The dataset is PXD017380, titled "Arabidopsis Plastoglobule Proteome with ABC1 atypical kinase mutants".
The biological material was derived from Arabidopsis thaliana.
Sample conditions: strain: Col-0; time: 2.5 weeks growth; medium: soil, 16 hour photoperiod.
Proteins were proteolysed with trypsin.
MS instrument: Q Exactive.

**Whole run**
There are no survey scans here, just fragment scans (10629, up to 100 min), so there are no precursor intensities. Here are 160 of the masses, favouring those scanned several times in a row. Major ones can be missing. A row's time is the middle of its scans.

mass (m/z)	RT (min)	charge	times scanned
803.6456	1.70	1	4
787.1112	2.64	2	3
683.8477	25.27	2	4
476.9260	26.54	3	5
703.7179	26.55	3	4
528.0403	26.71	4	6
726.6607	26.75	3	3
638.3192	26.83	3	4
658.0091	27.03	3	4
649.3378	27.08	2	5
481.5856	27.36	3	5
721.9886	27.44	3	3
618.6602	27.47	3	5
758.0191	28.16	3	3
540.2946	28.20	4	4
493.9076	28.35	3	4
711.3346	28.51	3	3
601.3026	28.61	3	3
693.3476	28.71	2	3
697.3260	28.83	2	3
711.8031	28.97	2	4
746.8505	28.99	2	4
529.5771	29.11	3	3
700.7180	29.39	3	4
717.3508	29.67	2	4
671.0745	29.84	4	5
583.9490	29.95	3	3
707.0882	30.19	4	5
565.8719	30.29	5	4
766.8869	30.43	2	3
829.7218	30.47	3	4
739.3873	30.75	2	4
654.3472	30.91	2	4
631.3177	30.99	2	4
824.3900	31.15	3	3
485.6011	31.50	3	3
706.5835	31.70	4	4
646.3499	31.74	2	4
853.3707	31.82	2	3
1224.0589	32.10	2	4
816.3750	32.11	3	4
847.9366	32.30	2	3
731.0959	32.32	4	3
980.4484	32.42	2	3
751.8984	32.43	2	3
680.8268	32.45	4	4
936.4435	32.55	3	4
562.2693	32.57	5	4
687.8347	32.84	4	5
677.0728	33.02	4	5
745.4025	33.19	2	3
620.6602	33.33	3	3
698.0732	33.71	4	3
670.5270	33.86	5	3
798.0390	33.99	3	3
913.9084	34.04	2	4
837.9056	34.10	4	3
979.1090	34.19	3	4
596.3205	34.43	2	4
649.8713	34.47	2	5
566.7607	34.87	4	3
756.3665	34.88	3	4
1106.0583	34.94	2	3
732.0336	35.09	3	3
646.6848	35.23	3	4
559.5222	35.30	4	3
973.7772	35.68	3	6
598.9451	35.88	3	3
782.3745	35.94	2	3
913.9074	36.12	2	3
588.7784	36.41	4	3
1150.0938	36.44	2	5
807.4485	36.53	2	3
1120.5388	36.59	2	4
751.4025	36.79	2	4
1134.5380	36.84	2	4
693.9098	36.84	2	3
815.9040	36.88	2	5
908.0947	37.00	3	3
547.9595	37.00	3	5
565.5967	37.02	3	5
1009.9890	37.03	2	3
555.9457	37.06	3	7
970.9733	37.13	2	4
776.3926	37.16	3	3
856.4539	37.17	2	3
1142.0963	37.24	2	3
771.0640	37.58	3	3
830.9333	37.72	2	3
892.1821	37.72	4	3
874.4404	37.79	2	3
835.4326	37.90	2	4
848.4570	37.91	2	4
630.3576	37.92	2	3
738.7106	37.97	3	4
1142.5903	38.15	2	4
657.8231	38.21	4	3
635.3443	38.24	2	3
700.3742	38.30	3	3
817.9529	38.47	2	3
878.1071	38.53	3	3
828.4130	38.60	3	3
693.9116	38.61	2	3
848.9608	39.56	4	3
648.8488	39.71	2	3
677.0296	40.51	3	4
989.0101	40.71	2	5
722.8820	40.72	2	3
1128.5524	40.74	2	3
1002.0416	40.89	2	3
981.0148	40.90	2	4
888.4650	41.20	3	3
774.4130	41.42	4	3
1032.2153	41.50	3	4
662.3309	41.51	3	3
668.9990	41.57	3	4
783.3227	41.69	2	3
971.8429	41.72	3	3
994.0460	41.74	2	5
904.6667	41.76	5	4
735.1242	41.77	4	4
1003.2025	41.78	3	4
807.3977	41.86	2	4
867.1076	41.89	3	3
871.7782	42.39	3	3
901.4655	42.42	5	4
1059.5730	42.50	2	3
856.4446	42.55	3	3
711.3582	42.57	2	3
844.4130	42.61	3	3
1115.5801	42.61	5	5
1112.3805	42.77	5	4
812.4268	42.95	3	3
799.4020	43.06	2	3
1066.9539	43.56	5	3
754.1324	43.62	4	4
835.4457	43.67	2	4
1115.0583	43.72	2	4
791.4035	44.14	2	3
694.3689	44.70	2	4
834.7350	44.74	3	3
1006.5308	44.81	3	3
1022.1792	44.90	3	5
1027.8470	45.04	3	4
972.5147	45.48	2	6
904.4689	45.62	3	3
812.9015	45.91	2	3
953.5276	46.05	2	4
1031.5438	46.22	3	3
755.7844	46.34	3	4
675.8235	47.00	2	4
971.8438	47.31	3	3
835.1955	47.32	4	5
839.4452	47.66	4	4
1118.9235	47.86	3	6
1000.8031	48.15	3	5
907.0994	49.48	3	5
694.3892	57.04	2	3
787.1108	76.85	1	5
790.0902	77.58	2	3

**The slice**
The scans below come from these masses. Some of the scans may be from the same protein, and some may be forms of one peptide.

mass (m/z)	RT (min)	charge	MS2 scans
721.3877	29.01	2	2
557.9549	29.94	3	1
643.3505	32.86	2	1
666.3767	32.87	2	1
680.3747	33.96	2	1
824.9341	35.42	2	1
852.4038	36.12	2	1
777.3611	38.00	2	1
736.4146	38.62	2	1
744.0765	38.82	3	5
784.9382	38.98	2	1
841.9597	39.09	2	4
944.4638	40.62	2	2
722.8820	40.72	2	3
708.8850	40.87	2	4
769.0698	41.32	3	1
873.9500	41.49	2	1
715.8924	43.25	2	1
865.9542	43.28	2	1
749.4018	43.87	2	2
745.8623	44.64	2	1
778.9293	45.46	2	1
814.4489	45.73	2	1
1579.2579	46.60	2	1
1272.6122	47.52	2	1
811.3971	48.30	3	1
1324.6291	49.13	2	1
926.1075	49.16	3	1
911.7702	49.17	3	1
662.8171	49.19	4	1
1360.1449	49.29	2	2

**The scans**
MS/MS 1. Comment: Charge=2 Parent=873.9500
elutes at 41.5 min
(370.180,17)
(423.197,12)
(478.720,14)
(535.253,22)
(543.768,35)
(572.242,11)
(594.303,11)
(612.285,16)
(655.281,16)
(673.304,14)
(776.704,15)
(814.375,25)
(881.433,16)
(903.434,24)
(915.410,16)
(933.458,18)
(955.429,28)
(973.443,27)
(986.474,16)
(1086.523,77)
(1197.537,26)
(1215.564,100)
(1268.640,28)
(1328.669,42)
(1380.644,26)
Proposed peptides:
1) LEP[Oxidation]GQSWTATQLLSIS (prob. 30%)
2) LEPGQSW[Oxidation]TATQLLSIS (prob. 5%)
3) something else (prob. 65%)
Too few site-determining ions to place the modification firmly.
Fragment annotation under the best match:
mz,ion
814.375,b7
915.410,b8
986.474,b9
1215.564,b11
1328.669,b12
1197.537,b11-H2O

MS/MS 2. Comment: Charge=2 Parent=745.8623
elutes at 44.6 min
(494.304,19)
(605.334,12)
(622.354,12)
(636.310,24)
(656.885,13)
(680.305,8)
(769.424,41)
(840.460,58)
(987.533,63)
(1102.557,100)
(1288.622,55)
Proposed peptides:
1) AMWDFAFQALYK (prob. 99%)
Fragment annotation:
mz,ion
622.354,y5
769.424,y6
840.460,y7
987.533,y8
1102.557,y9
1288.622,y10
605.334,y5-NH3
636.310,y10-NH3++

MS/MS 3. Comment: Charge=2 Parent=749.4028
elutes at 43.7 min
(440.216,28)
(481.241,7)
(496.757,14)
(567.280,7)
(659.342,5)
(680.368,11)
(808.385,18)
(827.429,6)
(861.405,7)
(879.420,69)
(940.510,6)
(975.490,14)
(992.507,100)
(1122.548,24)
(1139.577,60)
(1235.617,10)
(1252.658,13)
Proposed peptides:
1) NPTPAPTEALFLLN (prob. 90%)
Fragment annotation:
mz,ion
481.241,b5
808.385,b8
879.420,b9
992.507,b10
1139.577,b11
1252.658,b12
861.405,b9-H2O
1122.548,b11-NH3
567.280,internal PAPTEA
659.342,internal PTEALF

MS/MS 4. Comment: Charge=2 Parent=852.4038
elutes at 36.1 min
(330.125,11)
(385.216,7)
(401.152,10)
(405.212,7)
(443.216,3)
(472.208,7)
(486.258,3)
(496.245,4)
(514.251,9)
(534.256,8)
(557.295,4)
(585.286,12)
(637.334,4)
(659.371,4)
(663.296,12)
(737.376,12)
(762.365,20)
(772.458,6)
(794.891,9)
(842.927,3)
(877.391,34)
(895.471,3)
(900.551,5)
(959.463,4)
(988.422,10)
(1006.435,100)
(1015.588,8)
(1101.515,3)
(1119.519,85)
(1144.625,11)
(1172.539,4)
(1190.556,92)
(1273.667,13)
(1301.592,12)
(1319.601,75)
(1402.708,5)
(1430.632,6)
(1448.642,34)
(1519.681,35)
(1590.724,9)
Proposed peptides:
1) LAAEEAIEDVEETER (prob. 99%)
Fragment annotation:
mz,ion
405.212,y3
534.256,y4
663.296,y5
762.365,y6
877.391,y7
1006.435,y8
1119.519,y9
1190.556,y10
1319.601,y11
1448.642,y12
1519.681,y13
1590.724,y14
514.251,b5
585.286,b6
988.422,y8-H2O
1101.515,y9-H2O
1172.539,y10-H2O
1301.592,y11-H2O
1430.632,y12-H2O
496.245,b5-H2O
486.258,a5
557.295,a6
443.216,internal EEAI

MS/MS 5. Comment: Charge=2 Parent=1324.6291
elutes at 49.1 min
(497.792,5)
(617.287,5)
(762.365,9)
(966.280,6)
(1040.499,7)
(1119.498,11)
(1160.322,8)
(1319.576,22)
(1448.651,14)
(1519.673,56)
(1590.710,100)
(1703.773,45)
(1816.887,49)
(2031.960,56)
Relative to scan 4, this peptide measures about 944.45 Da heavier. The peaks in common include scan 4's y6, y9, y11, y12, y13 and y14.
Proposed peptides:
1) TDTGEIGSALLAAEEAIEDVEETER (prob. 90%)
Fragment annotation:
mz,ion
762.365,y6
1119.498,y9
1319.576,y11
1448.651,y12
1519.673,y13
1590.710,y14
1703.773,y15
1816.887,y16
2031.960,y19
617.287,b6

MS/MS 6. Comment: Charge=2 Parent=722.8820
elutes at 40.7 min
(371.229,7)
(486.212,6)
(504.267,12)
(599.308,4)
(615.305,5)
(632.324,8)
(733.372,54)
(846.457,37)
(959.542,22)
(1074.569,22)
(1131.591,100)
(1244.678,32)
Proposed peptides:
1) AEIGDLITQLES[Formyl]K (prob. 85%)
2) something else (prob. 15%)
Fragment annotation:
mz,ion
504.267,y4
632.324,y5
733.372,y6
846.457,y7
959.542,y8
1074.569,y9
1131.591,y10
1244.678,y11
599.308,b6
615.305,y5-NH3

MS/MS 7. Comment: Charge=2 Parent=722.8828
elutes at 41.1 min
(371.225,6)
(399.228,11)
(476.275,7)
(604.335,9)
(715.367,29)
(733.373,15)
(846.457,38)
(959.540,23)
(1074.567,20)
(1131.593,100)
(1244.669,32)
The same precursor as scan 6 and at about the same time. A modification may sit on another residue here, which would move the fragments between the two sites. Recurring here: scan 6's y6, y7, y8, y9, y10 and y11.
Proposed peptides:
1) AEIGDLIT[Formyl]QLESK (prob. 85%)
2) something else (prob. 15%)
Fragment annotation:
mz,ion
476.275,y4
604.335,y5
733.373,y6
846.457,y7
959.540,y8
1074.567,y9
1131.593,y10
1244.669,y11
715.367,y6-H2O

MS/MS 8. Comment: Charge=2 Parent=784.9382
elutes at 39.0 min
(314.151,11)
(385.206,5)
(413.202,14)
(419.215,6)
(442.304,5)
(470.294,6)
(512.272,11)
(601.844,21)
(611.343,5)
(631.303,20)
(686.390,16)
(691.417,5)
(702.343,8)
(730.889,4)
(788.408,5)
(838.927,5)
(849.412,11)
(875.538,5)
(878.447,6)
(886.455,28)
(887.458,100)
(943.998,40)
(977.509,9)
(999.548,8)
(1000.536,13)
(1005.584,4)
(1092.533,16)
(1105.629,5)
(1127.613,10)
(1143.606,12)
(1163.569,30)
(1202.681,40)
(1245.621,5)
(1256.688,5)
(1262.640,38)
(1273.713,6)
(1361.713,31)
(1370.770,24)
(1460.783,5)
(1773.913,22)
Proposed peptides:
1) PTPAPTEALFLLNGK (prob. 90%)
Fragment annotation:
mz,ion
691.417,y6
875.538,y8
1105.629,y10
1202.681,y11
601.844,y11++
1273.713,y12
1370.770,y13
1256.688,y12-NH3

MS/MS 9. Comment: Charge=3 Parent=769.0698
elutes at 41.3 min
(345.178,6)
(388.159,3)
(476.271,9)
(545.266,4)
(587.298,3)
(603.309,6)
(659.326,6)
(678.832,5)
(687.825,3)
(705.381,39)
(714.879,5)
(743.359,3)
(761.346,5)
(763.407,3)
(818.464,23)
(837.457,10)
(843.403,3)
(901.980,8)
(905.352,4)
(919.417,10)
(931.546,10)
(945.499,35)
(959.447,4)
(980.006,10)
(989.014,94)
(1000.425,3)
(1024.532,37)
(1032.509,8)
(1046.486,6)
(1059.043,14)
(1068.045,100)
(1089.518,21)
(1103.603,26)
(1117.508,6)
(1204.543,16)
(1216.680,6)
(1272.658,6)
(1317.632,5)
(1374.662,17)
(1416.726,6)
Proposed peptides:
1) GLSASSETRAEIGDLITQLESK (prob. 99%)
Fragment annotation:
mz,ion
476.271,y4
705.381,y6
818.464,y7
931.546,y8
1103.603,y10
1216.680,y11
837.457,y15++
901.980,y16++
945.499,y17++
989.014,y18++
1024.532,y19++
1068.045,y20++
1089.518,b11
545.266,b11++
1374.662,b14
687.825,b14++
345.178,y3-H2O
587.298,y5-NH3
980.006,y18-H2O++
1059.043,y20-H2O++
678.832,b14-H2O++

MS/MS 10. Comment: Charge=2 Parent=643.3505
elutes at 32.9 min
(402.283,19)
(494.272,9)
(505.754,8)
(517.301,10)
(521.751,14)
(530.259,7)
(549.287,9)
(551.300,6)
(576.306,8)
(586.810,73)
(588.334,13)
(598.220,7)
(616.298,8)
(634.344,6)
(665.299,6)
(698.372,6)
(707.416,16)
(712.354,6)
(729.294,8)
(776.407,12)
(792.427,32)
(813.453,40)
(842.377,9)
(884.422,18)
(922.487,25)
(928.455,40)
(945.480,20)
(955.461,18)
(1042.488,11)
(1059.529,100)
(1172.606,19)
Proposed peptides:
1) LLNH[Oxidation]GFADAIAK (prob. 90%)
Fragment annotation:
mz,ion
517.301,y5
588.334,y6
792.427,y8
945.480,y9
1059.529,y10
530.259,y10++
1172.606,y11
586.810,y11++
494.272,b4
551.300,b5
698.372,b6
884.422,b8
955.461,b9
928.455,y9-NH3
1042.488,y10-NH3
521.751,y10-NH3++
634.344,parent-H2O++

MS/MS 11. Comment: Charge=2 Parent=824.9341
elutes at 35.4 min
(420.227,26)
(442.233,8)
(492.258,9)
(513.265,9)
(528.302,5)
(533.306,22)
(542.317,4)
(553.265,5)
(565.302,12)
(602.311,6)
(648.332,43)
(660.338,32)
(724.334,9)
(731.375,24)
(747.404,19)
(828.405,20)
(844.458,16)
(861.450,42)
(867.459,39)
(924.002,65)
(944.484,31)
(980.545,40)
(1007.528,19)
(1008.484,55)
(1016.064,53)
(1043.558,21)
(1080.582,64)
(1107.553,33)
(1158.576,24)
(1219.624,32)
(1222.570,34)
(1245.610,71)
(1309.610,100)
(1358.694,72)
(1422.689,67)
Proposed peptides:
1) LILSDVM[Oxidation]NVDITSGR (prob. 99%)
Fragment annotation:
mz,ion
420.227,y4
533.306,y5
648.332,y6
747.404,y7
861.450,y8
1008.484,y9
1107.553,y10
1222.570,y11
1309.610,y12
1422.689,y13
542.317,b5
944.484,y9-CH4SO
1043.558,y10-CH4SO
1158.576,y11-CH4SO
1245.610,y12-CH4SO
1358.694,y13-CH4SO
442.233,internal NVDI

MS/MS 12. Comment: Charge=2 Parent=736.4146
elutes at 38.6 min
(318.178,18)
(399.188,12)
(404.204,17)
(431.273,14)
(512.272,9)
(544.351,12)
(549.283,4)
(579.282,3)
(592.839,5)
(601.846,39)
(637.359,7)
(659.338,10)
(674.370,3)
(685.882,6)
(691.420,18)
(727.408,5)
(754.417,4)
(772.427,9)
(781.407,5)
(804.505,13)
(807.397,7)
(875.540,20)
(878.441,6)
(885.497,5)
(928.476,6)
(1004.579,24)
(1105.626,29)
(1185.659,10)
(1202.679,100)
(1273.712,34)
Against scan 8, this peptide measures about 97.05 Da lighter. The peaks in common include that scan's y6, y8, y10, y11, y11++ and y12.
Proposed peptides:
1) TPAPTEALFLLNGK (prob. 99%)
Fragment annotation:
mz,ion
318.178,y3
544.351,y5
691.420,y6
804.505,y7
875.540,y8
1004.579,y9
1105.626,y10
1202.679,y11
601.846,y11++
1273.712,y12
637.359,y12++
685.882,y13++
781.407,b8
928.476,b9
1185.659,y11-NH3
592.839,y11-H2O++
579.282,b6-H2O
727.408,parent-H2O++
399.188,internal APTE
512.272,internal PTEAL
659.338,internal PTEALF

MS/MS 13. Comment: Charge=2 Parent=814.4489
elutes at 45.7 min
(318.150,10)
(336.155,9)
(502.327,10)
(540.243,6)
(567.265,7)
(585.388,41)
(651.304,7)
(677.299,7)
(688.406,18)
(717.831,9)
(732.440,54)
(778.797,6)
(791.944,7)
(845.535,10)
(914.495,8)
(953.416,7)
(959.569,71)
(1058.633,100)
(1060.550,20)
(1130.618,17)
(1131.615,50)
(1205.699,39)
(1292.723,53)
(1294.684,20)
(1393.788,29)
Proposed peptides:
1) AYTSFVNLFPLLSR (prob. 99%)
Fragment annotation:
mz,ion
732.440,y6
845.535,y7
959.569,y8
1058.633,y9
1205.699,y10
1292.723,y11
1393.788,y12
336.155,b3
318.150,b3-H2O
651.304,b6-H2O

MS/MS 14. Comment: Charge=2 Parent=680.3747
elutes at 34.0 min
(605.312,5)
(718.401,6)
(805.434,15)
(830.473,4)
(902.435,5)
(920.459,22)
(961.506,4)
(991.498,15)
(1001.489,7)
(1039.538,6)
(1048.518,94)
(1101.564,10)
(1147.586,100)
Proposed peptides:
1) VIVGADSLS[Formyl]TELK (prob. 60%)
2) VIVGADSLST[Formyl]ELK (prob. 25%)
3) something else (prob. 15%)
Too few site-determining ions to place the modification firmly.
Fragment annotation under the best match:
mz,ion
605.312,y5
718.401,y6
805.434,y7
920.459,y8
991.498,y9
1048.518,y10
1147.586,y11

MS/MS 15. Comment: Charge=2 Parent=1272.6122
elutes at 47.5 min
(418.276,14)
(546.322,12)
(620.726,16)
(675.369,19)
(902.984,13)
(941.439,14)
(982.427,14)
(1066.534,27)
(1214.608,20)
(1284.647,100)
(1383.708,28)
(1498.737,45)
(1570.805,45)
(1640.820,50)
Proposed peptides:
1) STLNGTDTNAADVAFDYIEQALSK (prob. 90%)
Fragment annotation:
mz,ion
546.322,y5
675.369,y6
1066.534,y9
1284.647,y11
1383.708,y12
1498.737,y13
1640.820,y15

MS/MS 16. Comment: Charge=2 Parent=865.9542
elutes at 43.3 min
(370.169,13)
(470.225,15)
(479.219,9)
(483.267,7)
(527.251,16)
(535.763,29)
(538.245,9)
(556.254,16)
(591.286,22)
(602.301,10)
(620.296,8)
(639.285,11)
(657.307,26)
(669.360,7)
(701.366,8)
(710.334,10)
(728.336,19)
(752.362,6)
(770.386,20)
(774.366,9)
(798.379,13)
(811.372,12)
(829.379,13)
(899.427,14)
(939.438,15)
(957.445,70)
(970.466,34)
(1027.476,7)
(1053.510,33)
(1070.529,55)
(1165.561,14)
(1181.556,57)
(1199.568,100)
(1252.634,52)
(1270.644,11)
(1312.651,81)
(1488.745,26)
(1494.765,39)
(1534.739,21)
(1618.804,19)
Proposed peptides:
1) LEPGQSWTATQLLSIS (prob. 90%)
Fragment annotation:
mz,ion
798.379,b7
899.427,b8
970.466,b9
1199.568,b11
1312.651,b12
1181.556,b11-H2O
1494.765,b14-H2O
770.386,a7
370.169,internal PGQS
556.254,internal PGQSW

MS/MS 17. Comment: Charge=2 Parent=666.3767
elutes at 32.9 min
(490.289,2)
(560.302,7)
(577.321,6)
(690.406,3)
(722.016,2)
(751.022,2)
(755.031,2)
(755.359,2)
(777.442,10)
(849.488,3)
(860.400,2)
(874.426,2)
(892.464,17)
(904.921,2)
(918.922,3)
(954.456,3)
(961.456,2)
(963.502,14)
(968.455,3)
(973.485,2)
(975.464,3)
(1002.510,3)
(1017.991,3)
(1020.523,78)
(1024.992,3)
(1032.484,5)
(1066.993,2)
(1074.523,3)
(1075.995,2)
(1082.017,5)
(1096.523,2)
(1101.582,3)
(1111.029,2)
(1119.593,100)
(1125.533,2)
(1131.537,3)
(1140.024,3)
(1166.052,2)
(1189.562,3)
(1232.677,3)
Proposed peptides:
1) VIVGADSLSTELK (prob. 99%)
Fragment annotation:
mz,ion
490.289,y4
577.321,y5
690.406,y6
777.442,y7
892.464,y8
963.502,y9
1020.523,y10
1119.593,y11
560.302,y11++
1232.677,y12
1002.510,y10-H2O
1101.582,y11-H2O

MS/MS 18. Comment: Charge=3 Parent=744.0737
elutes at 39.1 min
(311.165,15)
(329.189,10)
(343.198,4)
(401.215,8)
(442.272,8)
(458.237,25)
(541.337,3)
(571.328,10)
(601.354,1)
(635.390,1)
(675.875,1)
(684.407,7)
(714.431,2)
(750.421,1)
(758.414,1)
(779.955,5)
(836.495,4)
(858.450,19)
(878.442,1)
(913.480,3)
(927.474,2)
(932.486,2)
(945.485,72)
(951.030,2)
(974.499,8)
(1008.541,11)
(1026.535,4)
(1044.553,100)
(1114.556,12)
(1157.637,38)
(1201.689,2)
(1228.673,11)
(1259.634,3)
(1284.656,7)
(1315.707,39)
Proposed peptides: none found

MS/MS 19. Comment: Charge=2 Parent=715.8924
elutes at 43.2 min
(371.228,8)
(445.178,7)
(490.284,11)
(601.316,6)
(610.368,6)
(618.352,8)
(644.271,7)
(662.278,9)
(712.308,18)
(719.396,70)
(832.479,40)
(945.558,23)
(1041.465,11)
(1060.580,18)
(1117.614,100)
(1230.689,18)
Against scan 6, the neutral mass is about 13.98 Da lighter. Shifted by that mass: scan 6's y4 to 490.284, y5 to 618.352, y6 to 719.396, y7 to 832.479, y8 to 945.558.
Proposed peptides:
1) AEIGDLITQLE[Methyl]SK (prob. 80%)
2) something else (prob. 20%)
Fragment annotation:
mz,ion
490.284,y4
618.352,y5
719.396,y6
832.479,y7
945.558,y8
1060.580,y9
1117.614,y10
1230.689,y11
601.316,y5-NH3

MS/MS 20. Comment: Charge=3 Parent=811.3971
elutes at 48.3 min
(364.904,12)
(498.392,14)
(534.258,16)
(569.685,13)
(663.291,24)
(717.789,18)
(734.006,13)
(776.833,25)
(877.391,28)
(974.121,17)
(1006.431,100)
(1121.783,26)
Against scan 4, this peptide measures about 728.38 Da heavier. Recurring here: that scan's y4, y5, y7 and y8.
Proposed peptides:
1) TGEIGSALLAAEEAIEDVEETER (prob. 60%)
2) something else (prob. 40%)
Fragment annotation:
mz,ion
534.258,y4
663.291,y5
877.391,y7
1006.431,y8

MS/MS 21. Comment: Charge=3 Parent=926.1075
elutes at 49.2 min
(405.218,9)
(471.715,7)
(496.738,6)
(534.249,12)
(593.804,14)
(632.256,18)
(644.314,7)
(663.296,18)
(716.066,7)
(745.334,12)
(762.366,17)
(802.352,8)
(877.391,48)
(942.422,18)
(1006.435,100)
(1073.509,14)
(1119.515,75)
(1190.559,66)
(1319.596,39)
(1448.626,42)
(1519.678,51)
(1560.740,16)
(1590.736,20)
Proposed peptides:
1) ATDTGE[Carbamidomethyl]IGSALLAAEEAIEDVEETER (prob. 40%)
2) ATD[Carbamidomethyl]TGEIGSALLAAEEAIEDVEETER (prob. 15%)
3) [Carbamidomethyl]-ATDTGEIGSALLAAEEAIEDVEETER (prob. 10%)
4) something else (prob. 35%)
Too few site-determining ions to place the modification firmly.
Fragment annotation under the best match:
mz,ion
534.249,y4
663.296,y5
762.366,y6
877.391,y7
1006.435,y8
1119.515,y9
1190.559,y10
1319.596,y11
1448.626,y12
1519.678,y13
1590.736,y14
632.256,b6
745.334,b7
802.352,b8
1073.509,b11
942.422,b10-H2O

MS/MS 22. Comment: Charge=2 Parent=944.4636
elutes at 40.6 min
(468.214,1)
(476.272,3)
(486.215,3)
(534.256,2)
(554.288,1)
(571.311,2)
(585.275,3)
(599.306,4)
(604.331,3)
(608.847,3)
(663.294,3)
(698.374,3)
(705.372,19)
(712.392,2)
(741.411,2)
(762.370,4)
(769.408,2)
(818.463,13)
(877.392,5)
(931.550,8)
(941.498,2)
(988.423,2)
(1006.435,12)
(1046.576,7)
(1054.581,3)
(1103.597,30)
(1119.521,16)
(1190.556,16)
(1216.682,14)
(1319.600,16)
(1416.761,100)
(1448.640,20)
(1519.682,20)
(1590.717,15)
Against scan 4, the neutral mass is about 184.12 Da heavier. The peaks in common include that scan's y7, y8, y9, y10, y11, y12, y13 and y14. Moved by the same mass: that scan's b5 to 698.374 (b7 here), b6 to 769.408 (b8 here).
Proposed peptides:
1) ALLAAEEAIEDVEETER (prob. 99%)
Fragment annotation:
mz,ion
534.256,y4
663.294,y5
762.370,y6
877.392,y7
1006.435,y8
1119.521,y9
1190.556,y10
1319.600,y11
1448.640,y12
1519.682,y13
1590.717,y14
698.374,b7
769.408,b8
988.423,y8-H2O
741.411,a8

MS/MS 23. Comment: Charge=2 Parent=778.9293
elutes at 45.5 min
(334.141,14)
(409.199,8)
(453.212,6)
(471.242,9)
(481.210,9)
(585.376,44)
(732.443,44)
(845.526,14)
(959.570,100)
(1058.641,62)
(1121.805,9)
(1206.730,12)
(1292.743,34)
Against scan 13, this peptide measures about 71.04 Da lighter. Recurring here: scan 13's y6, y7, y8, y9 and y11.
Proposed peptides:
1) YTSFVNLFPLLSR (prob. 99%)
Fragment annotation:
mz,ion
585.376,y5
732.443,y6
845.526,y7
959.570,y8
1058.641,y9
1292.743,y11
334.141,b3-H2O
481.210,b4-H2O

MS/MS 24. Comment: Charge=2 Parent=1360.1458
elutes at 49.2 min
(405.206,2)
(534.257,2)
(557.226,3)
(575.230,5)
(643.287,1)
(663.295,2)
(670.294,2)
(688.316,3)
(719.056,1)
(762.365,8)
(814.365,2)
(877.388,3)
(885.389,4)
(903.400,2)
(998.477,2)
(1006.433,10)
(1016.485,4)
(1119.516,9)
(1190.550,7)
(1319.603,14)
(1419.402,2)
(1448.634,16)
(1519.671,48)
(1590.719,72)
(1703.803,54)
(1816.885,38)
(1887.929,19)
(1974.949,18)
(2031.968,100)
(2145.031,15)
Relative to scan 5, the neutral mass is about 71.03 Da heavier. The peaks in common include scan 5's y9, y11, y12, y13, y14, y15, y16 and y19. Shifted by that mass: scan 5's b6 to 688.316 (b7 here).
Proposed peptides:
1) ATDTGEIGSALLAAEEAIEDVEETER (prob. 99%)
Fragment annotation:
mz,ion
405.206,y3
534.257,y4
663.295,y5
762.365,y6
877.388,y7
1006.433,y8
1119.516,y9
1190.550,y10
1319.603,y11
1448.634,y12
1519.671,y13
1590.719,y14
1703.803,y15
1816.885,y16
1887.929,y17
1974.949,y18
2031.968,y19
2145.031,y20
575.230,b6
688.316,b7
903.400,b10
1016.485,b11
557.226,b6-H2O
670.294,b7-H2O
814.365,b9-H2O
885.389,b10-H2O
998.477,b11-H2O

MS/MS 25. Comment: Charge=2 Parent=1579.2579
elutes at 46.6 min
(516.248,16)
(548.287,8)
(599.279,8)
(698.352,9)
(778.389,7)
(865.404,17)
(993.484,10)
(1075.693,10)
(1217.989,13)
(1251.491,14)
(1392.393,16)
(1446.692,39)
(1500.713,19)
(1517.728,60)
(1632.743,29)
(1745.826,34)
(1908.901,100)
Proposed peptides:
1) DAVTFPGFVDTVYLDAPNELQFDNGLGDK (prob. 60%)
2) something else (prob. 40%)
Fragment annotation:
mz,ion
865.404,y8
1446.692,y13
1517.728,y14
1632.743,y15
1745.826,y16
1908.901,y17
1500.713,y14-NH3
516.248,b5-H2O

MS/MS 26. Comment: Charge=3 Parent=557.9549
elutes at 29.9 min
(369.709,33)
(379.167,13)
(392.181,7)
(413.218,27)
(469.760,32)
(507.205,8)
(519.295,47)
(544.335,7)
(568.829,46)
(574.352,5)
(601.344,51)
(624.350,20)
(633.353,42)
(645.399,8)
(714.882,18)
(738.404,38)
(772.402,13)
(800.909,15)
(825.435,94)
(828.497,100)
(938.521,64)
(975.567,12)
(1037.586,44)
Proposed peptides:
1) AGDYEVVLSHGQAGIR (prob. 99%)
Fragment annotation:
mz,ion
601.344,y6
738.404,y7
369.709,y7++
825.435,y8
413.218,y8++
938.521,y9
469.760,y9++
1037.586,y10
519.295,y10++
568.829,y11++
633.353,y12++
714.882,y13++
772.402,y14++
800.909,y15++
624.350,y12-H2O++
392.181,internal YEV

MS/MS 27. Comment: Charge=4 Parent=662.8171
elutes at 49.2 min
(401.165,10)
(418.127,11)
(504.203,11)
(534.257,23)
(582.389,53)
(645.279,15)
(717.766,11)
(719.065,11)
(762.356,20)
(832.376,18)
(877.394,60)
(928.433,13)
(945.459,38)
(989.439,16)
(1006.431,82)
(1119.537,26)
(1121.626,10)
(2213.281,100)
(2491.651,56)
Against scan 24, the neutral mass is about 71.04 Da lighter. The peaks in common include scan 24's y4, y6, y7, y8 and y9. Moved by the same mass: scan 24's b6 to 504.203 (b5 here), b10 to 832.376 (b9 here), b11 to 945.459 (b10 here).
Proposed peptides:
1) TDTGEIGSALLAAEEAIEDVEETER (prob. 90%)
Fragment annotation:
mz,ion
534.257,y4
762.356,y6
877.394,y7
1006.431,y8
1119.537,y9
504.203,b5
832.376,b9
945.459,b10
645.279,y5-H2O

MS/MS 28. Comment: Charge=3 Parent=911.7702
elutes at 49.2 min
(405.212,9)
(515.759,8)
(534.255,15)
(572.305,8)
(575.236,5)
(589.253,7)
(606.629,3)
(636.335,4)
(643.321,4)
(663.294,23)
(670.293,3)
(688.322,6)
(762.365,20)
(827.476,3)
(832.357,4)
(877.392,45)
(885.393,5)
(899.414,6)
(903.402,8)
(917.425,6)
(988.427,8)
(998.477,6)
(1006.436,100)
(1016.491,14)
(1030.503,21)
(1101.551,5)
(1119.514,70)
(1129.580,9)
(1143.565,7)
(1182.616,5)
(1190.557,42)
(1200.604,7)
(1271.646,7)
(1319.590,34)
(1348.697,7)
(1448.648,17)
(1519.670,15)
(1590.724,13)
Proposed peptides: no peptide assigned

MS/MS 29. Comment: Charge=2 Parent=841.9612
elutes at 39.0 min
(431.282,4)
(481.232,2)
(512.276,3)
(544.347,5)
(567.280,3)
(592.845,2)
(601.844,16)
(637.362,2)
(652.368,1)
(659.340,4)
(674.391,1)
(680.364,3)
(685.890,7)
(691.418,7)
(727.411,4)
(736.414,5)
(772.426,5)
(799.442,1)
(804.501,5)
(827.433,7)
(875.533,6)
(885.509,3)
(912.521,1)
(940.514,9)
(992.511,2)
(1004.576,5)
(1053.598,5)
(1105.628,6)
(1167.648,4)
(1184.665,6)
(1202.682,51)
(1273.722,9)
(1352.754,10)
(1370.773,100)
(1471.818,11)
Relative to scan 8, this peptide measures about 114.05 Da heavier. Recurring here: that scan's y6, y8, y10, y11, y11++, y12 and y13.
Proposed peptides:
1) NPTPAPTEALFLLNGK (prob. 99%)
Fragment annotation:
mz,ion
544.347,y5
691.418,y6
804.501,y7
875.533,y8
1004.576,y9
1105.628,y10
1202.682,y11
601.844,y11++
1273.722,y12
637.362,y12++
1370.773,y13
685.890,y13++
1471.818,y14
736.414,y14++
992.511,b10
674.391,y6-NH3
1184.665,y11-H2O
592.845,y11-H2O++
1352.754,y13-H2O
727.411,y14-H2O++
512.276,internal PTEAL
567.280,internal PAPTEA
659.340,internal PTEALF

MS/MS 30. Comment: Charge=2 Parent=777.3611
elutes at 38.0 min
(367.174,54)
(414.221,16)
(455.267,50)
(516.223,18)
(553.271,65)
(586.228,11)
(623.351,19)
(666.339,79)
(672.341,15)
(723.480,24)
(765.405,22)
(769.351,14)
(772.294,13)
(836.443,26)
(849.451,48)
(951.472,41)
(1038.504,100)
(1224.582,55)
Proposed peptides:
1) NTNWSDAVLWNPH (prob. 99%)
Fragment annotation:
mz,ion
367.174,y3
666.339,y5
765.405,y6
836.443,y7
951.472,y8
1038.504,y9
1224.582,y10
516.223,b4
586.228,b5-NH3
772.294,b7-NH3

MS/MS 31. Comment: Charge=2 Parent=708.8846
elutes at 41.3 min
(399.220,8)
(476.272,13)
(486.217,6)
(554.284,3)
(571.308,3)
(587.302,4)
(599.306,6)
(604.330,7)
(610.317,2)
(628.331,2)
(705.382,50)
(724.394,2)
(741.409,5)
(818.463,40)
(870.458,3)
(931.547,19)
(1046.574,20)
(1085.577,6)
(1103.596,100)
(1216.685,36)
Relative to scan 6, the neutral mass is about 27.99 Da lighter. Shared peaks include scan 6's b6. Moved by the same mass: that scan's y4 to 476.272, y5 to 604.330, y6 to 705.382, y7 to 818.463, y8 to 931.547.
Proposed peptides:
1) AEIGDLITQLESK (prob. 99%)
Fragment annotation:
mz,ion
476.272,y4
604.330,y5
705.382,y6
818.463,y7
931.547,y8
1046.574,y9
1103.596,y10
1216.685,y11
486.217,b5
599.306,b6
587.302,y5-NH3
1085.577,y10-H2O
571.308,a6

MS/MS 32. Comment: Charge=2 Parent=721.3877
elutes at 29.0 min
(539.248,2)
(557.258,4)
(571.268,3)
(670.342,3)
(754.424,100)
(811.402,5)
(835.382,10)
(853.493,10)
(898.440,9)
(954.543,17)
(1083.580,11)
Proposed peptides:
1) LSGTETVPASLNPR (prob. 90%)
Fragment annotation:
mz,ion
754.424,y7
853.493,y8
954.543,y9
1083.580,y10
571.268,b6-H2O
670.342,b7-H2O

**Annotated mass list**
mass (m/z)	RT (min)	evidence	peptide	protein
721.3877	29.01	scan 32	LSGTETVPASLNPR	CXE4
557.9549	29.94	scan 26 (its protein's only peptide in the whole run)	AGDYEVVLSHGQAGIR	Phosphoglycerate mutase family protein (A0A1I9LN21) (rests on one peptide)
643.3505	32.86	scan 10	LLNH[Oxidation]GFADAIAK	TPT
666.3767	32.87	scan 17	VIVGADSLSTELK	glucose-6-phosphate 1-epimerase (Q9FJY6)
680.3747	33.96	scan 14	VIVGADSLS[Formyl]TELK (site uncertain)	glucose-6-phosphate 1-epimerase (Q9FJY6)
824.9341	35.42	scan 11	LILSDVM[Oxidation]NVDITSGR	GSTL2
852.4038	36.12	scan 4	LAAEEAIEDVEETER	PAP2
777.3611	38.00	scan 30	NTNWSDAVLWNPH	glucose-6-phosphate 1-epimerase (Q9FJY6)
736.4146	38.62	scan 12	TPAPTEALFLLNGK	PAP2
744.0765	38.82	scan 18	unknown	-
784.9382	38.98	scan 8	PTPAPTEALFLLNGK	PAP2
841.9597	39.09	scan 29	NPTPAPTEALFLLNGK	PAP2
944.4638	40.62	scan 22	ALLAAEEAIEDVEETER	PAP2
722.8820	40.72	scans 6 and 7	AEIGDLITQLES[Formyl]K	PAP2
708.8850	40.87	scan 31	AEIGDLITQLESK	PAP2
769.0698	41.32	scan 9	GLSASSETRAEIGDLITQLESK	PAP2
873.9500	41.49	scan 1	LEP[Oxidation]GQSWTATQLLSIS (only a guess)	glucose-6-phosphate 1-epimerase (Q9FJY6), if the peptide is right
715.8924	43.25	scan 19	AEIGDLITQLE[Methyl]SK (uncertain)	PAP2, if the peptide is right
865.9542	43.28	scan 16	LEPGQSWTATQLLSIS	glucose-6-phosphate 1-epimerase (Q9FJY6)
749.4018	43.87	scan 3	NPTPAPTEALFLLN	PAP2
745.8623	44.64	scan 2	AMWDFAFQALYK	glucose-6-phosphate 1-epimerase (Q9FJY6)
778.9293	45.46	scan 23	YTSFVNLFPLLSR	PAP2
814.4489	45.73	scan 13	AYTSFVNLFPLLSR	PAP2
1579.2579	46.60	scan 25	DAVTFPGFVDTVYLDAPNELQFDNGLGDK (uncertain)	glucose-6-phosphate 1-epimerase (Q9FJY6), if the peptide is right
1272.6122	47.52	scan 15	STLNGTDTNAADVAFDYIEQALSK	GSTL2
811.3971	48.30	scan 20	TGEIGSALLAAEEAIEDVEETER (uncertain)	PAP2, if the peptide is right
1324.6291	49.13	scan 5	TDTGEIGSALLAAEEAIEDVEETER	PAP2
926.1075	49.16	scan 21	ATDTGE[Carbamidomethyl]IGSALLAAEEAIEDVEETER (only a guess)	PAP2, if the peptide is right
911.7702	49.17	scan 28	unknown	-
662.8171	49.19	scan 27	TDTGEIGSALLAAEEAIEDVEETER	PAP2
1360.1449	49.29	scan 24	ATDTGEIGSALLAAEEAIEDVEETER	PAP2

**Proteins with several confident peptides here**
- Scans 2, 14, 16, 17 and 30: 4 peptides of glucose-6-phosphate 1-epimerase (At5g66530, Q9FJY6). These scans cover residues 146-170, 257-269 and 292-307 of its 307 residues. Scans 1 and 25 may belong here too.
- Scans 3, 4, 5, 6, 7, 8, 9, 12, 13, 22, 23, 24, 27, 29 and 31: 12 peptides of Probable plastid-lipid-associated protein 2, chloroplastic (PAP2, O49629). These scans cover residues 60-85, 100-137 and 141-154 of its 310 residues. Scans 19, 20 and 21 may belong here too.
- Scans 11 and 15: 2 peptides of Glutathione S-transferase L2, chloroplastic (GSTL2, Q9M2W2). These scans cover residues 188-211 and 238-252 of its 292 residues.